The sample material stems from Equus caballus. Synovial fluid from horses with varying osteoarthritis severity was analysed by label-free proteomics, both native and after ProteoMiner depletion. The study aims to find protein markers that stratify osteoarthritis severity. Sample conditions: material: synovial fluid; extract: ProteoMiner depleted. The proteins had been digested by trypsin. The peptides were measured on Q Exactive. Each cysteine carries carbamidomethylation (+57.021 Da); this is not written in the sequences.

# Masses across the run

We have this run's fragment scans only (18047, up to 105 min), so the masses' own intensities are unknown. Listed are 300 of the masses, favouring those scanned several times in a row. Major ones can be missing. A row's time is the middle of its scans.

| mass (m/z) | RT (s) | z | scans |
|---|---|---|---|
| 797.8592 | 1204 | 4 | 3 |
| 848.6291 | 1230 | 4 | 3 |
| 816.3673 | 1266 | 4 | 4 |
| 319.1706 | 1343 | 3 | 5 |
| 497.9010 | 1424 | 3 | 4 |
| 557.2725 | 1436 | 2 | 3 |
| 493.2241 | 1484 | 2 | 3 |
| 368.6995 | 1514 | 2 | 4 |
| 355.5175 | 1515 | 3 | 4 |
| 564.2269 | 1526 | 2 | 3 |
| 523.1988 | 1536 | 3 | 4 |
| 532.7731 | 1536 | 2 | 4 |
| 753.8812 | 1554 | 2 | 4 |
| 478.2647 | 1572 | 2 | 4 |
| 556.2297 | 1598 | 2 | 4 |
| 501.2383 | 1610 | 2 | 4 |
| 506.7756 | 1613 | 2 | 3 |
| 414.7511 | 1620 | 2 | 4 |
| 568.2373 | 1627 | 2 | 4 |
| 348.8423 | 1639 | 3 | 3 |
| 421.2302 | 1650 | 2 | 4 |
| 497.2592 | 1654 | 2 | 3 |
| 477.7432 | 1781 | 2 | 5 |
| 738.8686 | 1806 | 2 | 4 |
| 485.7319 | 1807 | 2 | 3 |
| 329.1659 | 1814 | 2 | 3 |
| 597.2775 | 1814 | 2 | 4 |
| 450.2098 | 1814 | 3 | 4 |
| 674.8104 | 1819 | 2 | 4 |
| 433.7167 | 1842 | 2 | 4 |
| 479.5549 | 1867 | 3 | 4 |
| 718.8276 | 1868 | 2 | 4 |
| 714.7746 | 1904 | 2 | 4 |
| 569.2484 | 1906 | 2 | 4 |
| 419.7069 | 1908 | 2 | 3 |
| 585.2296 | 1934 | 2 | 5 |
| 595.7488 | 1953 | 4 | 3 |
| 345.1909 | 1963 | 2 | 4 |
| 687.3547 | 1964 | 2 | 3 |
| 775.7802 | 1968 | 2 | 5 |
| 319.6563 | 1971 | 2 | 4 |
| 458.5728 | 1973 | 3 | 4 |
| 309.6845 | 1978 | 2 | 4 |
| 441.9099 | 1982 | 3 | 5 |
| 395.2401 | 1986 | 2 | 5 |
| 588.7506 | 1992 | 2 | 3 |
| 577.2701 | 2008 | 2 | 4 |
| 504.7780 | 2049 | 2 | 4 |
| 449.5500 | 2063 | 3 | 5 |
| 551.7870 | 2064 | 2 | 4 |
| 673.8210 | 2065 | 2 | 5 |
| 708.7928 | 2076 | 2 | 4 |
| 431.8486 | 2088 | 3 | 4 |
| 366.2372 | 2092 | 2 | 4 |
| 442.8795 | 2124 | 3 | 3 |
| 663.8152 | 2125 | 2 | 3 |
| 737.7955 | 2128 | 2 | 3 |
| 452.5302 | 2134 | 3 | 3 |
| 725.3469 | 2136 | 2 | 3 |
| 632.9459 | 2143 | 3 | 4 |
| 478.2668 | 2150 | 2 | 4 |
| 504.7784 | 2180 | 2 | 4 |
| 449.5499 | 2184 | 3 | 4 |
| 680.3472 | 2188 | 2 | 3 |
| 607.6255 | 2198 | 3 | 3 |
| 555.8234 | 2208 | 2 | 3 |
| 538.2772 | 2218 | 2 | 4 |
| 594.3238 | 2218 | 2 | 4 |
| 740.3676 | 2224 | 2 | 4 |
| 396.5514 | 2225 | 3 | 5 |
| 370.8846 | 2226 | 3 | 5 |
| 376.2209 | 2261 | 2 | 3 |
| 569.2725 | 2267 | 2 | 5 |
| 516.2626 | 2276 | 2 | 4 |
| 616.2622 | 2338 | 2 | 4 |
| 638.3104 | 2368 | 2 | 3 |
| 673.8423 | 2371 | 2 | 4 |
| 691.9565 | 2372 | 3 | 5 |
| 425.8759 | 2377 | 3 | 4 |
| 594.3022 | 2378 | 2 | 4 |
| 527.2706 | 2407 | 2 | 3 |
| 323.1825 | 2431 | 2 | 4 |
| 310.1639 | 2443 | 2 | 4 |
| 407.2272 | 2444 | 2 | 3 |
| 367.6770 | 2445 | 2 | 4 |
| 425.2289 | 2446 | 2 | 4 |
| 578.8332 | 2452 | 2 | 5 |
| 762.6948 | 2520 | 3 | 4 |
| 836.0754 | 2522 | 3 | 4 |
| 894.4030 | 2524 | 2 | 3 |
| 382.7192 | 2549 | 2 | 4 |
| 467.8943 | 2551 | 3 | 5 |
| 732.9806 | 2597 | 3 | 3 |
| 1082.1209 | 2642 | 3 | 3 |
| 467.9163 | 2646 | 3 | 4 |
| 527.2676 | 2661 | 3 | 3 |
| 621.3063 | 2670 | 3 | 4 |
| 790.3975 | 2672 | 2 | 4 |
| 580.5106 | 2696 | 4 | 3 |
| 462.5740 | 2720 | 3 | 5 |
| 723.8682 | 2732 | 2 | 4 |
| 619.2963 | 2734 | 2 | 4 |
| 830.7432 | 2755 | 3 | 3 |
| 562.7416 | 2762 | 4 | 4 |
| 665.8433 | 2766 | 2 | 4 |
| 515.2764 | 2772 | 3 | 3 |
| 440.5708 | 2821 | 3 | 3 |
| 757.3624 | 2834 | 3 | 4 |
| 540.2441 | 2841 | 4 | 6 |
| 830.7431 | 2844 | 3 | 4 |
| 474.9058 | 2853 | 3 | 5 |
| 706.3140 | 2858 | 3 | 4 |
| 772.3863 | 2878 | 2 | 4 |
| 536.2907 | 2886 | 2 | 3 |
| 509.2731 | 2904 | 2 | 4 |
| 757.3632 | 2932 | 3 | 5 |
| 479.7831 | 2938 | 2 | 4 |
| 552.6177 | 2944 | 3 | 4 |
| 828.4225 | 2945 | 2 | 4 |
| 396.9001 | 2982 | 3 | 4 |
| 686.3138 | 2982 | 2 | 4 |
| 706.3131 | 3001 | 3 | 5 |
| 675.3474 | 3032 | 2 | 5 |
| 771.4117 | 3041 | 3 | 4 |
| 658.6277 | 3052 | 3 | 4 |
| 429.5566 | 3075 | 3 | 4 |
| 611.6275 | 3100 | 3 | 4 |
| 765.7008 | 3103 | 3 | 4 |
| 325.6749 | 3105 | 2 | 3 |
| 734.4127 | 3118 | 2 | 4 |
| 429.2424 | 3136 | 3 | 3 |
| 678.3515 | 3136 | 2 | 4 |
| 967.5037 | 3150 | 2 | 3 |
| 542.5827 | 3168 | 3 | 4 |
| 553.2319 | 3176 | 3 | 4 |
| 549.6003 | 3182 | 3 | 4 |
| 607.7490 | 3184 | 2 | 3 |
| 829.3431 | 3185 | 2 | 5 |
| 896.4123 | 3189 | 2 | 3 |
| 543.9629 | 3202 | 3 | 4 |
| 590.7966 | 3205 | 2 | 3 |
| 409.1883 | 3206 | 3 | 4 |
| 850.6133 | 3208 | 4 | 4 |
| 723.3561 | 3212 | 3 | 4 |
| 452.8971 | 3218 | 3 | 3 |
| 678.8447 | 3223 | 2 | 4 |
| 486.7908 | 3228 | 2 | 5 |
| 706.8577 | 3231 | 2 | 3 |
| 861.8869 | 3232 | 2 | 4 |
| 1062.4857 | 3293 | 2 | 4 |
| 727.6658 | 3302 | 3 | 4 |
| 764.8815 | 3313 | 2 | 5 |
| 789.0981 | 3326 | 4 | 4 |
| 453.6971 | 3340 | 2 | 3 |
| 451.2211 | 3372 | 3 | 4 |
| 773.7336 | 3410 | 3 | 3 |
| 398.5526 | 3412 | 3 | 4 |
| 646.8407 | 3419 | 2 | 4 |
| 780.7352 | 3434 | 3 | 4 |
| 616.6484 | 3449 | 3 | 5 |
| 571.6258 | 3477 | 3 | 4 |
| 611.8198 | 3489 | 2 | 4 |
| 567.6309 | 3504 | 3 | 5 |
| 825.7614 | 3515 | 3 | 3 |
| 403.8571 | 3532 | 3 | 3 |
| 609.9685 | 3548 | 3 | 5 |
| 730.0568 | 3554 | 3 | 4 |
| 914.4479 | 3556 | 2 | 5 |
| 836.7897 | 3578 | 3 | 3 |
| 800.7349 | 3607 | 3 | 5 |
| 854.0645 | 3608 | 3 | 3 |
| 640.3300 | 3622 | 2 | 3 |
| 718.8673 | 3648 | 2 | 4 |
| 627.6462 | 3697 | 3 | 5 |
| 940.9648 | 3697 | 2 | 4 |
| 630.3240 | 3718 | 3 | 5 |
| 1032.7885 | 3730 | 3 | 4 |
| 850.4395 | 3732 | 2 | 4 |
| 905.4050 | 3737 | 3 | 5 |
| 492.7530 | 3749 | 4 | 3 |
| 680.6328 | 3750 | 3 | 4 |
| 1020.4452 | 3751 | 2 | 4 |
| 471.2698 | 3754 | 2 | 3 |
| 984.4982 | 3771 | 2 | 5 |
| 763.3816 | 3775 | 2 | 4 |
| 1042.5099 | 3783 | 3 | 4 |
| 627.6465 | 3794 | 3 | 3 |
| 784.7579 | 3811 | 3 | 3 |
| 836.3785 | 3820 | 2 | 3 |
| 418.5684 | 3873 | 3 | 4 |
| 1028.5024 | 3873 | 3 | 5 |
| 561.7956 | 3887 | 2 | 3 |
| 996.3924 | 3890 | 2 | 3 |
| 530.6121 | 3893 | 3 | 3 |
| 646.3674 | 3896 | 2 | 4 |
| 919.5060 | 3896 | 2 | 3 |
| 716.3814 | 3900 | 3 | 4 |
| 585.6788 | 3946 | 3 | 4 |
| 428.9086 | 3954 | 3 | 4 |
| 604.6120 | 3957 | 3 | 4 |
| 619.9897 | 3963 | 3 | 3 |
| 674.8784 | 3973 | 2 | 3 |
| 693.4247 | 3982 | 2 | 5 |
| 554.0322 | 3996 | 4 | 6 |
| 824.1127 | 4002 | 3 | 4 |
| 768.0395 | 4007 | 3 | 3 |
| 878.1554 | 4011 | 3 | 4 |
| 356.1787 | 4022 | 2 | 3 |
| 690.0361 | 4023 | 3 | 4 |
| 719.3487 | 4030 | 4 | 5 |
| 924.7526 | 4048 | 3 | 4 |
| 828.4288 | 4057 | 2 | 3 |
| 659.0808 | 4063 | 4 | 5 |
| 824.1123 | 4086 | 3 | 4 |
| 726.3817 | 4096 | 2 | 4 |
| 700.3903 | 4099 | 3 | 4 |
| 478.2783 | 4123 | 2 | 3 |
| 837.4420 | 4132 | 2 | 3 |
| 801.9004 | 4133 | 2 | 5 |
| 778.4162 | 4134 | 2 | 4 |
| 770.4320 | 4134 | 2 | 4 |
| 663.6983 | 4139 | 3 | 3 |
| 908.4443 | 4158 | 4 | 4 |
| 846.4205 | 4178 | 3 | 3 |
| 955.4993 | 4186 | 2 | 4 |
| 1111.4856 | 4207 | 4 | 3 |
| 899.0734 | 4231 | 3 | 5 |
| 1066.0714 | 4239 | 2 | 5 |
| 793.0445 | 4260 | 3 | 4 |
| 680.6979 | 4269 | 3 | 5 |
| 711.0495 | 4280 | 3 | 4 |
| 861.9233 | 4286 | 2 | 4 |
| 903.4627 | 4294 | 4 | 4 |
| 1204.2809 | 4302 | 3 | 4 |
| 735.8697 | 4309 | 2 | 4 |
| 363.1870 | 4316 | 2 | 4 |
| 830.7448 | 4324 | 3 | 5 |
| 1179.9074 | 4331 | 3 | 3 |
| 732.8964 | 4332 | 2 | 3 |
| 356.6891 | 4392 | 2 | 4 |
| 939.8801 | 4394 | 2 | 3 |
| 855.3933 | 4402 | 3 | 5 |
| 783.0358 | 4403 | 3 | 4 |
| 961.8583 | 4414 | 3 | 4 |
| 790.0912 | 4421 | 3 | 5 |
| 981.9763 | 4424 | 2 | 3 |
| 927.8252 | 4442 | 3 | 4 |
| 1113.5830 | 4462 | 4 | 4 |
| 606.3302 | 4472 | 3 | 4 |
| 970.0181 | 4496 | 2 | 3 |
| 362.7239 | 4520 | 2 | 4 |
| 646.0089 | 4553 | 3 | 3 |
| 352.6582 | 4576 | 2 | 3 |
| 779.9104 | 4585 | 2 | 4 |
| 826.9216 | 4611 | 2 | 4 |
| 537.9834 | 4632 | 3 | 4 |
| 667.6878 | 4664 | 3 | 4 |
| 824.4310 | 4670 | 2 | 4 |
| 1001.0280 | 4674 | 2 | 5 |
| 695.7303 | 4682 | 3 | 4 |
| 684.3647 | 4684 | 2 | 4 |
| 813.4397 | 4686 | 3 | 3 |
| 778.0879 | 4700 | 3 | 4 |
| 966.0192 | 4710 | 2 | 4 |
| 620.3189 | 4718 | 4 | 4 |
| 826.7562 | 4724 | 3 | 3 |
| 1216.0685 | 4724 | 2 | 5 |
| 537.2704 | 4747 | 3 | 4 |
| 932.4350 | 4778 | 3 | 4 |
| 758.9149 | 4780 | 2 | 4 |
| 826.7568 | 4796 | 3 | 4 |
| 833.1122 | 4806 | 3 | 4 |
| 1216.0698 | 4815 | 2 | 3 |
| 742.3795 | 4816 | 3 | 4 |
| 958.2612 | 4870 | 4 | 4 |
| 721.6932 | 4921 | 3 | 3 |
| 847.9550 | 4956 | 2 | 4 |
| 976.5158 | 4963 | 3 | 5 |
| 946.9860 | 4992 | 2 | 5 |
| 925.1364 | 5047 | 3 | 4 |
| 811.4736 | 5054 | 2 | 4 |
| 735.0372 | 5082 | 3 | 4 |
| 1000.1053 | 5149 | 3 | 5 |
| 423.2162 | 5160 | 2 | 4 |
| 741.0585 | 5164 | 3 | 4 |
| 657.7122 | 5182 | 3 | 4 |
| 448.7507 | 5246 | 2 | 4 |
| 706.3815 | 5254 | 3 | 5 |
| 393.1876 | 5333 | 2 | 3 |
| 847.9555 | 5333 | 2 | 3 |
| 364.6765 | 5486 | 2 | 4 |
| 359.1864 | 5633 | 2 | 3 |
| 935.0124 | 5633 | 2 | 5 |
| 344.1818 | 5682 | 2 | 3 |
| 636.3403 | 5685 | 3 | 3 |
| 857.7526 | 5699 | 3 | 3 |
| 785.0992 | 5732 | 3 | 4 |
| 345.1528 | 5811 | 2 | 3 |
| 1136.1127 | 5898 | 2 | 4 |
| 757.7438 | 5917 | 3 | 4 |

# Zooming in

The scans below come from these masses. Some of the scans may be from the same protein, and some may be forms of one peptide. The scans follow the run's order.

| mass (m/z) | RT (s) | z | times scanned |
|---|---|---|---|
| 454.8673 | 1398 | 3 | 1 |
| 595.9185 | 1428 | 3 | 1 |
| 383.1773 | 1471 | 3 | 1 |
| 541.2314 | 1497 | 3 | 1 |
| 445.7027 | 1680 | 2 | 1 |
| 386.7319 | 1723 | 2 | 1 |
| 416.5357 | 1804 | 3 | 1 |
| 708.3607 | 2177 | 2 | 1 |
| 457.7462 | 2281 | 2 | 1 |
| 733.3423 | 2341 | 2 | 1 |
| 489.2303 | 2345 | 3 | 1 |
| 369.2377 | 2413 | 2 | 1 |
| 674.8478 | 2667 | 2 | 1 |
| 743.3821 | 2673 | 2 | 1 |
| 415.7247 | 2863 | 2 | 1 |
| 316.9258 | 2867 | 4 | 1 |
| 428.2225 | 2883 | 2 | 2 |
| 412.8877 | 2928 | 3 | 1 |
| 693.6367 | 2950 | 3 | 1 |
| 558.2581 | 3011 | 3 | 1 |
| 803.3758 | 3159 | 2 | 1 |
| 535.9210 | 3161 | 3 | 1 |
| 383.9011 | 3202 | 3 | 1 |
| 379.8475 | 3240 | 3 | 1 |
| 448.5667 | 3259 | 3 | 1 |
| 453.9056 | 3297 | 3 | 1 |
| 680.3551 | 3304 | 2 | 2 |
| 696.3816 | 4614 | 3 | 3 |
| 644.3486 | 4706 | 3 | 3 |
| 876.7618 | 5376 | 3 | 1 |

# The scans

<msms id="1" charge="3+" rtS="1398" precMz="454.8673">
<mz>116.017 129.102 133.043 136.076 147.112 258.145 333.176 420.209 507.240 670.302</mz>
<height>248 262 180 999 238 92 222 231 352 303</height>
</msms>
Peak identities: 147.112 [y1] | 333.176 [y3] | 420.209 [y4] | 507.240 [y5] | 670.302 [y6] | 129.102 [y1-H2O] | 258.145 [y2-H2O] | 133.043 [C(cam) immonium] | 136.076 [Y immonium]
Call: ASTSSCVYSSGEK
Probability: 90%

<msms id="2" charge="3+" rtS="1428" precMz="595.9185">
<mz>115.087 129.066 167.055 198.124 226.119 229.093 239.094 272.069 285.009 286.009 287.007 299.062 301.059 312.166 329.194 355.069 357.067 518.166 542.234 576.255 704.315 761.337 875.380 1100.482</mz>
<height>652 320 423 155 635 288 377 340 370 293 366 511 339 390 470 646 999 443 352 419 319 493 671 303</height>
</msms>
Peak identities: 329.194 [y3] | 576.255 [y5] | 704.315 [y7] | 761.337 [y8] | 875.380 [y9] | 1100.482 [y11] | 518.166 [b4] | 312.166 [y3-NH3] | 542.234 [y11-NH3²⁺] | 272.069 [b2-H2O] | 229.093 [internal NGG]
Call: ECNNPAPQNGGASCPGR
Probability: 90%

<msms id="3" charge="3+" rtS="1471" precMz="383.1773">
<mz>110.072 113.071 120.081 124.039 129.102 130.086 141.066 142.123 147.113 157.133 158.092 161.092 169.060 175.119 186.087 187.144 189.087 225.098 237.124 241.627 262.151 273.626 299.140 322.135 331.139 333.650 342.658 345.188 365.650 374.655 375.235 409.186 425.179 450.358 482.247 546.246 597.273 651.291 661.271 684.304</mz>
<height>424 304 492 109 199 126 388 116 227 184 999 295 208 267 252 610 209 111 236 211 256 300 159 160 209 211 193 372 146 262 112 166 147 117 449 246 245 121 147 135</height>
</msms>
Peak identities: 175.119 [y1] | 262.151 [y2] | 409.186 [y3] | 546.246 [y4] | 273.626 [y4²⁺] | 661.271 [y5] | 331.139 [y5²⁺] | 374.655 [y6²⁺] | 425.179 [y7²⁺] | 186.087 [b2] | 345.188 [y3-CH4SO] | 482.247 [y4-CH4SO] | 241.627 [y4-CH4SO²⁺] | 597.273 [y5-CH4SO] | 299.140 [y5-CH4SO²⁺] | 322.135 [y5-H2O²⁺] | 684.304 [y6-CH4SO] | 342.658 [y6-CH4SO²⁺] | 365.650 [y6-H2O²⁺] | 169.060 [b2-NH3] | 158.092 [a2] | 161.092 [internal TS-CO] | 189.087 [internal TS] | 110.072 [H immonium]
Call: NAITSN(+0.98)HM(+15.99)SR
Probability: 99%

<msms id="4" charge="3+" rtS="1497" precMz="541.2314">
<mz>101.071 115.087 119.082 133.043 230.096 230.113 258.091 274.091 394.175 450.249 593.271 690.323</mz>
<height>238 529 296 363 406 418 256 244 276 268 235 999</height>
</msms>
Peak identities: 394.175 [y3] | 593.271 [y5] | 690.323 [y6] | 230.113 [b2] | 230.096 [internal CP-CO] | 258.091 [internal CP] | 101.071 [Q immonium] | 133.043 [C(cam) immonium]
Call: TQSCPTPCPAQCSK
Probability: 90%

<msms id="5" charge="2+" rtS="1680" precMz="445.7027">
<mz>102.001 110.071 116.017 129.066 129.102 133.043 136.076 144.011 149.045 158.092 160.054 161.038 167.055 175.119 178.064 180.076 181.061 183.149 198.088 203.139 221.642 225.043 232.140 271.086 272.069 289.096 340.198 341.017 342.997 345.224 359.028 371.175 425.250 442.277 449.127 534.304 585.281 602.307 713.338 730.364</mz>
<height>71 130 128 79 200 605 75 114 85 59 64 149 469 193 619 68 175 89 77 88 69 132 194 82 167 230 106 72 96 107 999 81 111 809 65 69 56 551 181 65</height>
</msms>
Peak identities: 175.119 [y1] | 232.140 [y2] | 345.224 [y3] | 442.277 [y4] | 221.642 [y4²⁺] | 602.307 [y5] | 730.364 [y6] | 289.096 [b2] | 449.127 [b3] | 158.092 [y1-NH3] | 425.250 [y4-NH3] | 585.281 [y5-NH3] | 713.338 [y6-NH3] | 271.086 [b2-H2O] | 272.069 [b2-NH3] | 133.043 [a1] | 371.175 [internal CPL]
Call: CQCPLGR
Probability: 99%

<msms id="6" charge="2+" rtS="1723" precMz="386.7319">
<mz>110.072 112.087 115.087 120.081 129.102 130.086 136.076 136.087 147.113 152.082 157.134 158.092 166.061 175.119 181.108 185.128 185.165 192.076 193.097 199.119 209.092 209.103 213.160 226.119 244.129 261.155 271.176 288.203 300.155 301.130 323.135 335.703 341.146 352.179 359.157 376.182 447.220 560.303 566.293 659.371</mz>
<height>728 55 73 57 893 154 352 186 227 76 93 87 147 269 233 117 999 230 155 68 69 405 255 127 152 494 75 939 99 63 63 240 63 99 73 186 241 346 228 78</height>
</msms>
Peak identities: 147.113 [y1] | 261.155 [y2] | 376.182 [y3] | 447.220 [y4] | 560.303 [y5] | 659.371 [y6] | 213.160 [b2] | 129.102 [y1-H2O] | 130.086 [y1-NH3] | 244.129 [y2-NH3] | 359.157 [y3-NH3] | 185.165 [a2] | 300.155 [internal LAD]
Call: IVLADNK
Probability: 99%

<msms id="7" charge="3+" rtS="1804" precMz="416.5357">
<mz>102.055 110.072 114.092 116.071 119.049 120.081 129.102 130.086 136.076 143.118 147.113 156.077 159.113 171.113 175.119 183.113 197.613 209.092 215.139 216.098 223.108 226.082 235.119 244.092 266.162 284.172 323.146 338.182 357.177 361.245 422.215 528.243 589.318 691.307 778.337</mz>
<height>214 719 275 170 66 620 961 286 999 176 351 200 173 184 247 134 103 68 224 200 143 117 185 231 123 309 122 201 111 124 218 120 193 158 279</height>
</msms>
Peak identities: 147.113 [y1] | 284.172 [y2] | 528.243 [y4] | 691.307 [y5] | 778.337 [y6] | 357.177 [b3] | 129.102 [y1-H2O] | 130.086 [y1-NH3] | 266.162 [y2-H2O] | 102.055 [E immonium] | 110.072 [H immonium] | 136.076 [Y immonium]
Call: LNEISYEDHK
Probability: 99%

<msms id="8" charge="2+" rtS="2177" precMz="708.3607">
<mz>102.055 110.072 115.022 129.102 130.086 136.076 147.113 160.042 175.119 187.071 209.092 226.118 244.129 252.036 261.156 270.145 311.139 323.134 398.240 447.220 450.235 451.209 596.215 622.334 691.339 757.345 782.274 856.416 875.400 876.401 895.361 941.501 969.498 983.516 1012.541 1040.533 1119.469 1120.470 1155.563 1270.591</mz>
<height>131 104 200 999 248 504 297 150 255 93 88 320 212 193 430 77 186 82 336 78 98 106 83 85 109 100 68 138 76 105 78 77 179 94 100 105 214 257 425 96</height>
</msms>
Relative to scan 6, this peptide measures about 643.26 Da heavier. Recurring here: that scan's y1, y2 and y4. Shifted by that mass: scan 6's b2 to 856.416 (b8 here).
Peak identities: 147.113 [y1] | 261.156 [y2] | 447.220 [y4] | 622.334 [y11²⁺] | 757.345 [b7] | 856.416 [b8] | 969.498 [b9] | 1040.533 [b10] | 1155.563 [b11] | 129.102 [y1-H2O] | 130.086 [y1-NH3] | 244.129 [y2-NH3] | 941.501 [a9] | 1012.541 [a10] | 102.055 [E immonium]
Call: GDEGERIVLADNK
Probability: 99%

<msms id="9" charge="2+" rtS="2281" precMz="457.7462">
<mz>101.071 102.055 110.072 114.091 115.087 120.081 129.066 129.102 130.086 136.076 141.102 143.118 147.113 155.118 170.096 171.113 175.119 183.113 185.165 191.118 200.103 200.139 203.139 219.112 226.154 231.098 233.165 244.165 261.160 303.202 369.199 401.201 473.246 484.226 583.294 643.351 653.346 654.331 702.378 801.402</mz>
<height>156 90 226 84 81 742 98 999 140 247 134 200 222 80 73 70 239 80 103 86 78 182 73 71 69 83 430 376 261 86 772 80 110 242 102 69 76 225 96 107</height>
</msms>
Peak identities: nothing assigned
Call: unidentified

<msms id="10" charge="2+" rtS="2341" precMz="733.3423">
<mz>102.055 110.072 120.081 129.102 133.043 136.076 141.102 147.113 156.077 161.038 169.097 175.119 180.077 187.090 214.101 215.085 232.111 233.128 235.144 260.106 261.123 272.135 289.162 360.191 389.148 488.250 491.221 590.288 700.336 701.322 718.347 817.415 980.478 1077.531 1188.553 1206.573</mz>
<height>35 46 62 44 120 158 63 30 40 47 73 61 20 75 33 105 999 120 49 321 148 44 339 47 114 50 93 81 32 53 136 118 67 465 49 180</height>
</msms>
Peak identities: 175.119 [y1] | 289.162 [y2] | 491.221 [y4] | 590.288 [y5] | 718.347 [y6] | 817.415 [y7] | 980.478 [y8] | 1077.531 [y9] | 1206.573 [y10] | 260.106 [b2] | 389.148 [b3] | 272.135 [y2-NH3] | 700.336 [y6-H2O] | 701.322 [y6-NH3] | 1188.553 [y10-H2O] | 133.043 [a1] | 232.111 [a2] | 233.128 [internal PY-CO] | 261.123 [internal PY] | 360.191 [internal PYV] | 488.250 [internal PYVQ] | 102.055 [E immonium] | 136.076 [Y immonium]
Call: CVEPYVQVSDNR
Probability: 99%

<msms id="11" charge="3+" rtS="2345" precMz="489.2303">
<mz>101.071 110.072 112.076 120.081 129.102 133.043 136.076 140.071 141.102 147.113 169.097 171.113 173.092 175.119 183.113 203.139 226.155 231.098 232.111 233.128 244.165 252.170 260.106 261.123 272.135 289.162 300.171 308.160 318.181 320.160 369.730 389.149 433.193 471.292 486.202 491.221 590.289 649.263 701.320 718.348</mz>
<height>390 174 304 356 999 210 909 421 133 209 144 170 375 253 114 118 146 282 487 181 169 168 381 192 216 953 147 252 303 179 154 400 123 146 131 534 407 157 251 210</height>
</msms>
The same neutral mass as scan 10, at another charge and at about the same time. The peaks in common include scan 10's b2, b3, y1, y2, y4, y5 and y6.
Peak identities: 175.119 [y1] | 289.162 [y2] | 491.221 [y4] | 590.289 [y5] | 718.348 [y6] | 260.106 [b2] | 389.149 [b3] | 486.202 [b4] | 649.263 [b5] | 272.135 [y2-NH3] | 701.320 [y6-NH3] | 133.043 [a1] | 232.111 [a2] | 233.128 [internal PY-CO] | 261.123 [internal PY] | 101.071 [Q immonium] | 136.076 [Y immonium]
Call: CVEPYVQVSDNR
Probability: 99%

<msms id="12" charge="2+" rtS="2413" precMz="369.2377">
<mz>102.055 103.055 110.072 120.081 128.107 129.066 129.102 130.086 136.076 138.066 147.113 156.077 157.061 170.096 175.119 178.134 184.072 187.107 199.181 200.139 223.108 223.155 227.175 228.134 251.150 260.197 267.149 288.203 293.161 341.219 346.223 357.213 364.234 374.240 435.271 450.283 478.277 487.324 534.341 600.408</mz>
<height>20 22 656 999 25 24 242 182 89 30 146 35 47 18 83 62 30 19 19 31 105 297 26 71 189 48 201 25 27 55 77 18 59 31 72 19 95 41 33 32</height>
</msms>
Peak identities: 147.113 [y1] | 374.240 [y4] | 487.324 [y5] | 600.408 [y6] | 251.150 [b2] | 364.234 [b3] | 534.341 [b5] | 129.102 [y1-H2O] | 130.086 [y1-NH3] | 187.107 [y2-NH3] | 357.213 [y4-NH3] | 346.223 [b3-H2O] | 223.155 [a2] | 199.181 [internal LL-CO] | 227.175 [internal LL] | 228.134 [internal LGG] | 341.219 [internal LLGG] | 110.072 [H immonium]
Call: HLLLGGK
Probability: 99%

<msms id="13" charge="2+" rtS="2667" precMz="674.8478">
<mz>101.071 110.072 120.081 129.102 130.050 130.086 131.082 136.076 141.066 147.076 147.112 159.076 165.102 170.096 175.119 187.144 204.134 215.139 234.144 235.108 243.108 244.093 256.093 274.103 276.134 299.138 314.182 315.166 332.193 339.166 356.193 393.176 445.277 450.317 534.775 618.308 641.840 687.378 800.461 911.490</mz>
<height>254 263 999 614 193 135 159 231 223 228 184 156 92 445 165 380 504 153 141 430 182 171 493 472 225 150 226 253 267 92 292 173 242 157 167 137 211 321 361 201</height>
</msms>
Peak identities: 147.112 [y1] | 204.134 [y2] | 332.193 [y3] | 445.277 [y4] | 687.378 [y6] | 800.461 [y7] | 159.076 [b2] | 274.103 [b3] | 129.102 [y1-H2O] | 130.086 [y1-NH3] | 314.182 [y3-H2O] | 315.166 [y3-NH3] | 911.490 [y8-NH3] | 141.066 [b2-H2O] | 256.093 [b3-H2O] | 131.082 [a2] | 243.108 [internal NQ] | 276.134 [internal FQ] | 356.193 [internal QLN] | 101.071 [Q immonium] | 120.081 [F immonium]
Call: ASDFQLNQLQGK
Probability: 99%

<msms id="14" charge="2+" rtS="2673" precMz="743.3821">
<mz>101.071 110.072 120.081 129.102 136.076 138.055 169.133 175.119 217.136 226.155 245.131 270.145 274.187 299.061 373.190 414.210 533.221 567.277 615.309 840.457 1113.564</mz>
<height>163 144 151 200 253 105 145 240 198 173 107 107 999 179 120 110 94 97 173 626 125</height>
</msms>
Peak identities: 175.119 [y1] | 274.187 [y2] | 615.309 [y5] | 840.457 [y7] | 1113.564 [y9] | 245.131 [b2] | 373.190 [b3] | 533.221 [b4] | 217.136 [a2] | 226.155 [internal PK] | 567.277 [internal PKPED] | 101.071 [Q immonium]
Call: IMQCLPKPEDVR
Probability: 99%

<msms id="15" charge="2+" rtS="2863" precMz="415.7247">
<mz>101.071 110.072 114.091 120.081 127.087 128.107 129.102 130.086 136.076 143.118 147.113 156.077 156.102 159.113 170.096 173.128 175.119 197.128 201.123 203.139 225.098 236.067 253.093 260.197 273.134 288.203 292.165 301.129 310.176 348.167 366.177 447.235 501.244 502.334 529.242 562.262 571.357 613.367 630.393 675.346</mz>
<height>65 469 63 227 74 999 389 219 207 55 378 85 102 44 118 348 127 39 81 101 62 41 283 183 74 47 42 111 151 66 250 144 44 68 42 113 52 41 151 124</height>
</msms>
Peak identities: 147.113 [y1] | 447.235 [y4] | 562.262 [y5] | 675.346 [y6] | 156.102 [b1] | 129.102 [y1-H2O] | 130.086 [y1-NH3] | 128.107 [a1] | 301.129 [internal GGW]
Call: (+42.01)-LLDGGWK
Probability: 99%

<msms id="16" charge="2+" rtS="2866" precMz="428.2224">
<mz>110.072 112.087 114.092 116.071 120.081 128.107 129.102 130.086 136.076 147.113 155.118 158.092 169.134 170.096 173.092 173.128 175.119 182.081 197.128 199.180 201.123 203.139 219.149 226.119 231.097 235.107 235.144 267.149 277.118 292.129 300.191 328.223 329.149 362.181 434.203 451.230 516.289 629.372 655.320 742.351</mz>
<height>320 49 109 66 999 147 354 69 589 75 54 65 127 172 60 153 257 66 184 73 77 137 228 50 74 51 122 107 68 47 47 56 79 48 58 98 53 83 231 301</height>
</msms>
Peak identities: 175.119 [y1] | 451.230 [y3] | 655.320 [y5] | 742.351 [y6] | 201.123 [b2] | 158.092 [y1-NH3] | 434.203 [y3-NH3] | 173.128 [a2] | 292.129 [internal SGF] | 112.087 [R-NH3 immonium] | 120.081 [F immonium]
Call: LSGFFER
Probability: 95%

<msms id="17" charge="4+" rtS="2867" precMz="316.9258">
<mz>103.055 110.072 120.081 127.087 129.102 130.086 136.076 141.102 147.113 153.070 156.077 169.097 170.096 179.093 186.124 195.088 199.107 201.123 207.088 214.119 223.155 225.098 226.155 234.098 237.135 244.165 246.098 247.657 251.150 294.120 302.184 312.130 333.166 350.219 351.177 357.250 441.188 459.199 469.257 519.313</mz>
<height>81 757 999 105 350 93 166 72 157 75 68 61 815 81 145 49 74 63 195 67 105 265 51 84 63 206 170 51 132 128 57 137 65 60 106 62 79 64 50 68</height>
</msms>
Peak identities: 147.113 [y1] | 244.165 [y2] | 357.250 [y3] | 247.657 [y4²⁺] | 225.098 [b2] | 312.130 [b3] | 459.199 [b4] | 129.102 [y1-H2O] | 130.086 [y1-NH3] | 226.155 [y2-H2O] | 207.088 [b2-H2O] | 294.120 [b3-H2O] | 441.188 [b4-H2O] | 186.124 [internal VN-CO] | 214.119 [internal VN] | 223.155 [internal HL-CO] | 237.135 [internal VH] | 251.150 [internal HL] | 350.219 [internal VHL] | 351.177 [internal NVH] | 110.072 [H immonium] | 120.081 [F immonium]
Call: HSSFVNVHLPK
Probability: 99%

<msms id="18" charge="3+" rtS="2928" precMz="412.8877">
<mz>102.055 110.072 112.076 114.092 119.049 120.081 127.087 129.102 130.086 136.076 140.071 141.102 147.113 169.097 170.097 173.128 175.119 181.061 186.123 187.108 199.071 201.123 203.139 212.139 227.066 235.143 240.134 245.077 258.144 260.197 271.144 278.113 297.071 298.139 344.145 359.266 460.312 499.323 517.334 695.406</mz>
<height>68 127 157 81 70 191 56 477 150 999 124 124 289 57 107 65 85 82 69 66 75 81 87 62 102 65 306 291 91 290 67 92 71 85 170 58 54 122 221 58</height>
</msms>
Peak identities: 147.113 [y1] | 260.197 [y2] | 359.266 [y3] | 460.312 [y4] | 517.334 [y5] | 245.077 [b2] | 344.145 [b3] | 129.102 [y1-H2O] | 130.086 [y1-NH3] | 499.323 [y5-H2O] | 227.066 [b2-H2O] | 102.055 [a1] | 173.128 [internal TV-CO] | 201.123 [internal TV] | 240.134 [internal VGT-H2O] | 258.144 [internal VGT] | 278.113 [internal YN] | 136.076 [Y immonium]
Call: EDVYNVGTVLK
Probability: 99%

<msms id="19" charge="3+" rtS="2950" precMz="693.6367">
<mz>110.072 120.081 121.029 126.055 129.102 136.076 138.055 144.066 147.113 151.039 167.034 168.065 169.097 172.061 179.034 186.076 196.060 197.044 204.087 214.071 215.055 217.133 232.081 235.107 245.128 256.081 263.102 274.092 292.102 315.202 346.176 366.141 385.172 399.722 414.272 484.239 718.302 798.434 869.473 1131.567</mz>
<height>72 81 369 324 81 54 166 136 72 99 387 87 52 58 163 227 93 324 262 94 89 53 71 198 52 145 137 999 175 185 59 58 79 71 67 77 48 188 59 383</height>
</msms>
Peak identities: 147.113 [y1] | 315.202 [y3] | 414.272 [y4] | 798.434 [y8] | 399.722 [y8²⁺] | 869.473 [y9] | 263.102 [b2] | 718.302 [b7] | 129.102 [y1-H2O] | 235.107 [a2] | 138.055 [HexNAc fragment oxonium] | 144.066 [HexNAc fragment oxonium] | 168.065 [HexNAc-2H2O oxonium] | 186.076 [HexNAc-H2O oxonium] | 204.087 [HexNAc oxonium] | 274.092 [NeuAc-H2O oxonium] | 292.102 [NeuAc oxonium] | 366.141 [HexHexNAc oxonium] | 1131.567 [Y0] | 169.097 [internal AP] | 385.172 [internal PASE] | 484.239 [internal PASEV] | 120.081 [F immonium]
Call: DFAPAS(+947.32)EVPAK
Probability: 90%

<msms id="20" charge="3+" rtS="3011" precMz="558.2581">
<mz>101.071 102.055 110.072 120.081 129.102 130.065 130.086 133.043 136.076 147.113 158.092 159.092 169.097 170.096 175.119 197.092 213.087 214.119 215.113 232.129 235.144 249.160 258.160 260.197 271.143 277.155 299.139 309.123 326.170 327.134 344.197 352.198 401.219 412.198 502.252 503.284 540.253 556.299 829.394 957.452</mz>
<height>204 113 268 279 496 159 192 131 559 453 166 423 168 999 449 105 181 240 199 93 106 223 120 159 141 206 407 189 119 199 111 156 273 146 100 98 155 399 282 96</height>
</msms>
Peak identities: 175.119 [y1] | 556.299 [y4] | 829.394 [y7] | 957.452 [y8] | 214.119 [b2] | 158.092 [y1-NH3] | 197.092 [b2-NH3] | 101.071 [Q immonium] | 102.055 [E immonium] | 110.072 [H immonium] | 120.081 [F immonium] | 133.043 [C(cam) immonium] | 159.092 [W immonium]
Call: VNWVGCQGSEPHFR
Probability: 90%

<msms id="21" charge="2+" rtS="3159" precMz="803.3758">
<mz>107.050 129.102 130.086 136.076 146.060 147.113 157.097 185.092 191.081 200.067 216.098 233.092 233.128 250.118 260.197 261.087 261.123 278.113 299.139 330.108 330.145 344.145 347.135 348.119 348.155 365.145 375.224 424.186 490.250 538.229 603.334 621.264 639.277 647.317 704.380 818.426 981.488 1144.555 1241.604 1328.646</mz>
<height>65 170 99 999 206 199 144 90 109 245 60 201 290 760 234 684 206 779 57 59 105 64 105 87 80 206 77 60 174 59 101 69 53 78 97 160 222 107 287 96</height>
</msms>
Peak identities: 147.113 [y1] | 260.197 [y2] | 375.224 [y3] | 490.250 [y4] | 603.334 [y5] | 704.380 [y6] | 818.426 [y7] | 981.488 [y8] | 1144.555 [y9] | 1241.604 [y10] | 1328.646 [y11] | 278.113 [b2] | 365.145 [b3] | 129.102 [y1-H2O] | 130.086 [y1-NH3] | 261.087 [b2-NH3] | 347.135 [b3-H2O] | 348.119 [b3-NH3] | 250.118 [a2] | 157.097 [internal SP-CO] | 185.092 [internal SP] | 216.098 [internal NT] | 233.128 [internal PY-CO] | 261.123 [internal PY] | 330.145 [internal YSP-H2O] | 344.145 [internal IDD] | 348.155 [internal YSP] | 424.186 [internal PYY] | 538.229 [internal PYYN] | 639.277 [internal PYYNT] | 136.076 [Y immonium]
Call: NYSPYYNTIDDLK
Probability: 99%

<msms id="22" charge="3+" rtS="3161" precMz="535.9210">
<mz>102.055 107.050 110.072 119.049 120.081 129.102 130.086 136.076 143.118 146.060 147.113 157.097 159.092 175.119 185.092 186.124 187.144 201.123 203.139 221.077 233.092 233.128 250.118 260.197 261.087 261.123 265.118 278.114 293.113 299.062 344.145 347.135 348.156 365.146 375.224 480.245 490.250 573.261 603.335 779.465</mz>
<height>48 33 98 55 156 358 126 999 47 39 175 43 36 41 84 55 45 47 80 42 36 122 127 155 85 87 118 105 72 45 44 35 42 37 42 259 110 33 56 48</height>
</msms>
The same neutral mass as scan 21, in a different charge state and at about the same time. Recurring here: that scan's b2, b3, y1, y2, y3, y4 and y5.
Peak identities: 147.113 [y1] | 260.197 [y2] | 375.224 [y3] | 490.250 [y4] | 603.335 [y5] | 278.114 [b2] | 365.146 [b3] | 129.102 [y1-H2O] | 130.086 [y1-NH3] | 261.087 [b2-NH3] | 347.135 [b3-H2O] | 250.118 [a2] | 157.097 [internal SP-CO] | 185.092 [internal SP] | 233.128 [internal PY-CO] | 261.123 [internal PY] | 344.145 [internal IDD] | 348.156 [internal YSP] | 136.076 [Y immonium]
Call: NYSPYYNTIDDLK
Probability: 99%

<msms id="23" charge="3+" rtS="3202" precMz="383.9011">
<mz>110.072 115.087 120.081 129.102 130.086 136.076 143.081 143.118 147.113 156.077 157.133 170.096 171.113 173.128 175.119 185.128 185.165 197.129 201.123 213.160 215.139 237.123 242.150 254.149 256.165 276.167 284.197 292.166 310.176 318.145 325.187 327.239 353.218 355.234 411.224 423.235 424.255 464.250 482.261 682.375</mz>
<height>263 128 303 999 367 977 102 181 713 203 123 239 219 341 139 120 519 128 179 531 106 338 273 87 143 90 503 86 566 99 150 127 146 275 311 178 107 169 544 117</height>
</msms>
Peak identities: 147.113 [y1] | 310.176 [y2] | 411.224 [y3] | 482.261 [y4] | 682.375 [y6] | 213.160 [b2] | 284.197 [b3] | 355.234 [b4] | 129.102 [y1-H2O] | 130.086 [y1-NH3] | 292.166 [y2-H2O] | 464.250 [y4-H2O] | 185.165 [a2] | 327.239 [a4] | 115.087 [internal AA-CO] | 143.081 [internal AA] | 143.118 [internal VA-CO] | 157.133 [internal AL-CO] | 171.113 [internal VA] | 173.128 [internal LS-CO] | 185.128 [internal AL] | 201.123 [internal LS] | 242.150 [internal VAA] | 256.165 [internal AAL] | 136.076 [Y immonium]
Call: IVAALSIATYK
Probability: 99%

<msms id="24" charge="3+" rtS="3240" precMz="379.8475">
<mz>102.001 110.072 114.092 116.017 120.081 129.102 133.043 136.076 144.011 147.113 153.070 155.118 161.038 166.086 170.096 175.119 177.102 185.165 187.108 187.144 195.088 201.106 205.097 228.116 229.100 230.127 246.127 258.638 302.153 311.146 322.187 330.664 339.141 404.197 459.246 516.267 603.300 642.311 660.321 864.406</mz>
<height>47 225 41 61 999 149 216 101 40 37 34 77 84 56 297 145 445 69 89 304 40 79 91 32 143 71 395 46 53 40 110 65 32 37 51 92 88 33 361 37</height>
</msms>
Peak identities: 175.119 [y1] | 404.197 [y7²⁺] | 864.406 [y8] | 133.043 [a1] | 246.127 [a2]
Call: CLGMGRNSSR
Probability: 90%

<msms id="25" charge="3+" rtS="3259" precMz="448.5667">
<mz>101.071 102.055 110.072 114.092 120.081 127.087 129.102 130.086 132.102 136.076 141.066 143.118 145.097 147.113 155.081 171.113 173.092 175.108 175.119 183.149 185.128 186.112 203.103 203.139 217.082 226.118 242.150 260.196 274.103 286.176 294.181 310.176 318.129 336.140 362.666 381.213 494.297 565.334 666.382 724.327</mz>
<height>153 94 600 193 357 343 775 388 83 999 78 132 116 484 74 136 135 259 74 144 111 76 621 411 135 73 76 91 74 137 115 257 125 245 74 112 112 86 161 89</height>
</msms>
Peak identities: 147.113 [y1] | 310.176 [y2] | 381.213 [y3] | 494.297 [y4] | 565.334 [y5] | 666.382 [y6] | 129.102 [y1-H2O] | 130.086 [y1-NH3] | 286.176 [internal ITA] | 102.055 [E immonium] | 136.076 [Y immonium]
Call: GGASEYITALAYK
Probability: 99%

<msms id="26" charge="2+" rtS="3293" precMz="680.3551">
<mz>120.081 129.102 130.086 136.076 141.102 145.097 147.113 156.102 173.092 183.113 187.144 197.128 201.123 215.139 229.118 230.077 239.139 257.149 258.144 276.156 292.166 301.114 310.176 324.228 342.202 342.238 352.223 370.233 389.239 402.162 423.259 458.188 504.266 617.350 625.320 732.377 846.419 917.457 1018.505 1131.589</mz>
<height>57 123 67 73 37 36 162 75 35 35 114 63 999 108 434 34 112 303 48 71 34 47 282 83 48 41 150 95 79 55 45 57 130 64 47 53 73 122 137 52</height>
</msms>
Peak identities: 147.113 [y1] | 276.156 [y2] | 389.239 [y3] | 504.266 [y4] | 617.350 [y5] | 732.377 [y6] | 846.419 [y7] | 917.457 [y8] | 1018.505 [y9] | 1131.589 [y10] | 229.118 [b2] | 342.202 [b3] | 129.102 [y1-H2O] | 130.086 [y1-NH3] | 258.144 [y2-H2O] | 201.123 [a2] | 145.097 [internal TA-CO] | 173.092 [internal TA] | 187.144 [internal LT-CO] | 197.128 [internal LT-H2O] | 215.139 [internal LT] | 230.077 [internal ND] | 301.114 [internal AND] | 402.162 [internal TAND] | 458.188 [internal NDID]
Call: DILTANDIDIEK
Probability: 99%

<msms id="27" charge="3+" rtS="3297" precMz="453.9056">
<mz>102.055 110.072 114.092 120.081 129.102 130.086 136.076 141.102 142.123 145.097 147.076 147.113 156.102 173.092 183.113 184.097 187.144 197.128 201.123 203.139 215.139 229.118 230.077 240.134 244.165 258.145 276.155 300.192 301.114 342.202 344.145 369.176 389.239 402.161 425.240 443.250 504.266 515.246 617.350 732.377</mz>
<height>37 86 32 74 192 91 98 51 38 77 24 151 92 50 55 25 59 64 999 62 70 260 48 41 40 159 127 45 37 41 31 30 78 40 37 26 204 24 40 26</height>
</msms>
The same neutral mass as scan 26, at another charge and at about the same time. Shared peaks include scan 26's b2, b3, y1, y2, y3, y4, y5 and y6.
Peak identities: 147.113 [y1] | 276.155 [y2] | 389.239 [y3] | 504.266 [y4] | 617.350 [y5] | 732.377 [y6] | 229.118 [b2] | 342.202 [b3] | 443.250 [b4] | 129.102 [y1-H2O] | 130.086 [y1-NH3] | 258.145 [y2-H2O] | 425.240 [b4-H2O] | 201.123 [a2] | 145.097 [internal TA-CO] | 173.092 [internal TA] | 187.144 [internal LT-CO] | 197.128 [internal LT-H2O] | 215.139 [internal LT] | 230.077 [internal ND] | 301.114 [internal AND] | 344.145 [internal DID] | 402.161 [internal TAND] | 102.055 [E immonium]
Call: DILTANDIDIEK
Probability: 99%

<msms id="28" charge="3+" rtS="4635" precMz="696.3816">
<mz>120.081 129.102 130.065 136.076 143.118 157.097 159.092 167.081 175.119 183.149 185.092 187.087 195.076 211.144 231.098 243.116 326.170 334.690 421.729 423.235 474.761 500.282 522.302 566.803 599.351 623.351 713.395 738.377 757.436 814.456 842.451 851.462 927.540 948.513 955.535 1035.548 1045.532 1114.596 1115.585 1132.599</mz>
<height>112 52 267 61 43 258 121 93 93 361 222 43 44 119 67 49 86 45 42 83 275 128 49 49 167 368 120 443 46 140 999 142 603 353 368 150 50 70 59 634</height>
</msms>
Peak identities: 175.119 [y1] | 423.235 [y3] | 522.302 [y4] | 623.351 [y5] | 738.377 [y6] | 851.462 [y7] | 948.513 [y8] | 474.761 [y8²⁺] | 1035.548 [y9] | 1132.599 [y10] | 566.803 [y10²⁺] | 500.282 [b4] | 599.351 [b5] | 842.451 [b7] | 421.729 [b7²⁺] | 955.535 [b8] | 1114.596 [y10-H2O] | 814.456 [a7] | 927.540 [a8] | 157.097 [internal PS-CO] | 167.081 [internal PS-H2O] | 183.149 [internal IP-CO] | 185.092 [internal PS] | 211.144 [internal IP] | 231.098 [internal TE] | 326.170 [internal PID] | 120.081 [F immonium] | 159.092 [W immonium]
Call: RITEVWGIPSPIDTVFTR
Probability: 99%

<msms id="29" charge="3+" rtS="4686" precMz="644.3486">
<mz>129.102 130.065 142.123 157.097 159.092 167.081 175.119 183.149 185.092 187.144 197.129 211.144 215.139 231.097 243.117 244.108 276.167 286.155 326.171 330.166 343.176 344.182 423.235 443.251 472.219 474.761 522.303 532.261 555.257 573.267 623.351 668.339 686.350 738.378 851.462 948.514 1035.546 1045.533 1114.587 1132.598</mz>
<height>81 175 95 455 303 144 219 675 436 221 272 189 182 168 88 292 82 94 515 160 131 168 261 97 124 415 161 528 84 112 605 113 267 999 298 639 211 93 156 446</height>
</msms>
Against scan 28, the neutral mass is about 156.10 Da lighter. The peaks in common include that scan's y4, y5, y6, y7, y8, y8²⁺, y9 and y10. Moved by the same mass: that scan's b4 to 344.182 (b3 here), b5 to 443.251 (b4 here), b7 to 686.350 (b6 here).
Peak identities: 175.119 [y1] | 276.167 [y2] | 423.235 [y3] | 522.303 [y4] | 623.351 [y5] | 738.378 [y6] | 851.462 [y7] | 948.514 [y8] | 474.761 [y8²⁺] | 1035.546 [y9] | 1132.598 [y10] | 215.139 [b2] | 344.182 [b3] | 443.251 [b4] | 686.350 [b6] | 1114.587 [y10-H2O] | 197.129 [b2-H2O] | 326.171 [b3-H2O] | 668.339 [b6-H2O] | 187.144 [a2] | 157.097 [internal PS-CO] | 167.081 [internal PS-H2O] | 183.149 [internal IP-CO] | 185.092 [internal PS] | 211.144 [internal IP] | 231.097 [internal TE] | 244.108 [internal WG] | 286.155 [internal VW] | 330.166 [internal TEV] | 343.176 [internal VWG] | 472.219 [internal EVWG] | 159.092 [W immonium]
Call: ITEVWGIPSPIDTVFTR
Probability: 99%

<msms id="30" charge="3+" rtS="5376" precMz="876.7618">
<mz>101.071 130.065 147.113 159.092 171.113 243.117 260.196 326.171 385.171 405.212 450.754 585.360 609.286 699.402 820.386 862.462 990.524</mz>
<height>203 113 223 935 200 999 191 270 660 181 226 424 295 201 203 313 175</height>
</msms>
Peak identities: 147.113 [y1] | 260.196 [y2] | 585.360 [y5] | 699.402 [y6] | 862.462 [y7] | 990.524 [y8] | 609.286 [b6] | 405.212 [b4-H2O] | 171.113 [internal AV] | 326.171 [internal PDI] | 385.171 [internal PTAD] | 101.071 [Q immonium] | 159.092 [W immonium]
Call: (-17.03)-QLPTADLMQEWGDAVQYNPDIIK
Probability: 90%

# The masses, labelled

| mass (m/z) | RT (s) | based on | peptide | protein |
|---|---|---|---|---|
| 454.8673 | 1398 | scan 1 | ASTSSCVYSSGEK | C4BPA |
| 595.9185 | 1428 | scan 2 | ECNNPAPQNGGASCPGR | C8A |
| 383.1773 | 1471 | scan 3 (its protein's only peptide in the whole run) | NAITSN(+0.98)HM(+15.99)SR | CFH (rests on one peptide) |
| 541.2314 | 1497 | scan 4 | TQSCPTPCPAQCSK | CCN3 |
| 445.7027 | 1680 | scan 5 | CQCPLGR | C8A |
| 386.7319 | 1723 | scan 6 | IVLADNK | Joining chain of multimeric IgA and IgM (A0A9L0RV55) |
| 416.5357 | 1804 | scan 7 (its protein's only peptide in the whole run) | LNEISYEDHK | CFB (rests on one peptide) |
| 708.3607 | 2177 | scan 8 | GDEGERIVLADNK | Joining chain of multimeric IgA and IgM (A0A9L0RV55) |
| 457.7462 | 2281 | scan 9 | unlabelled | - |
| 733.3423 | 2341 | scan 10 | CVEPYVQVSDNR | EFEMP2 |
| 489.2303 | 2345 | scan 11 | CVEPYVQVSDNR | EFEMP2 |
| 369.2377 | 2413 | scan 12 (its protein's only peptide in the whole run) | HLLLGGK | Methyl-CpG binding domain protein 3 like 1 (F6SB83) (rests on one peptide) |
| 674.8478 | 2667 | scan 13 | ASDFQLNQLQGK | a variant or close relative of TF |
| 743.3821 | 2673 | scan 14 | IMQCLPKPEDVR | C4BPA |
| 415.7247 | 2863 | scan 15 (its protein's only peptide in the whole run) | (+42.01)-LLDGGWK | ELAC1 (rests on one peptide) |
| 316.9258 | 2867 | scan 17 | HSSFVNVHLPK | SERPINA1 |
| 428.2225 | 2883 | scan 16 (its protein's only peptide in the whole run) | LSGFFER | ADGRE5 (rests on one peptide) |
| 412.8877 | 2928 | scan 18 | EDVYNVGTVLK | C4BPA |
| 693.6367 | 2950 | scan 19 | DFAPAS(+947.32)EVPAK | Uncharacterized protein (A0A9L0SX36) |
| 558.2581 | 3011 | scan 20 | VNWVGCQGSEPHFR | QSOX1 |
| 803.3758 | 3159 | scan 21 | NYSPYYNTIDDLK | KRT9 of Homo sapiens (or a close relative), a contaminant |
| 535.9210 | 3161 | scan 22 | NYSPYYNTIDDLK | KRT9 of Homo sapiens (or a close relative), a contaminant |
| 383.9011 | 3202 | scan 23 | IVAALSIATYK | SMB domain-containing protein (F6VTD3) |
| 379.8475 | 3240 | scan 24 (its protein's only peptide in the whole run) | CLGMGRNSSR | ATXN7L3 (rests on one peptide) |
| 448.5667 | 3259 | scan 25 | GGASEYITALAYK | C8B |
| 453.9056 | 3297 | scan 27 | DILTANDIDIEK | APOD |
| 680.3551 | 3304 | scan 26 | DILTANDIDIEK | APOD |
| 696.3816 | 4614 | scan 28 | RITEVWGIPSPIDTVFTR | SMB domain-containing protein (F6VTD3) |
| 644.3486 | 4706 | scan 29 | ITEVWGIPSPIDTVFTR | SMB domain-containing protein (F6VTD3) |
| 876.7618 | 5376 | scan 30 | (-17.03)-QLPTADLMQEWGDAVQYNPDIIK | C8B |

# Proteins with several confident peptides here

- Scans 1, 14 and 18: 3 peptides of Complement component 4 binding protein alpha (C4BPA, A0A3Q2HVB6). These scans cover residues 439-449, 502-514 and 672-683 of its 714 residues.
- Scans 2 and 5: 2 peptides of Complement C8 alpha chain (C8A, A0A5F5PQS3). These scans cover residues 522-528 and 566-582 of its 589 residues.
- Scans 6 and 8: 2 peptides of Joining chain of multimeric IgA and IgM (A0A9L0RV55). These scans cover residues 216-228 of its 351 residues.
- Scans 23, 28 and 29: 3 peptides of SMB domain-containing protein (F6VTD3). These scans cover residues 150-167 and 209-219 of its 374 residues.
- Scans 25 and 30: 2 peptides of Complement component C8 beta chain (C8B, A0A3Q2LBD1). These scans cover residues 429-464 of its 590 residues.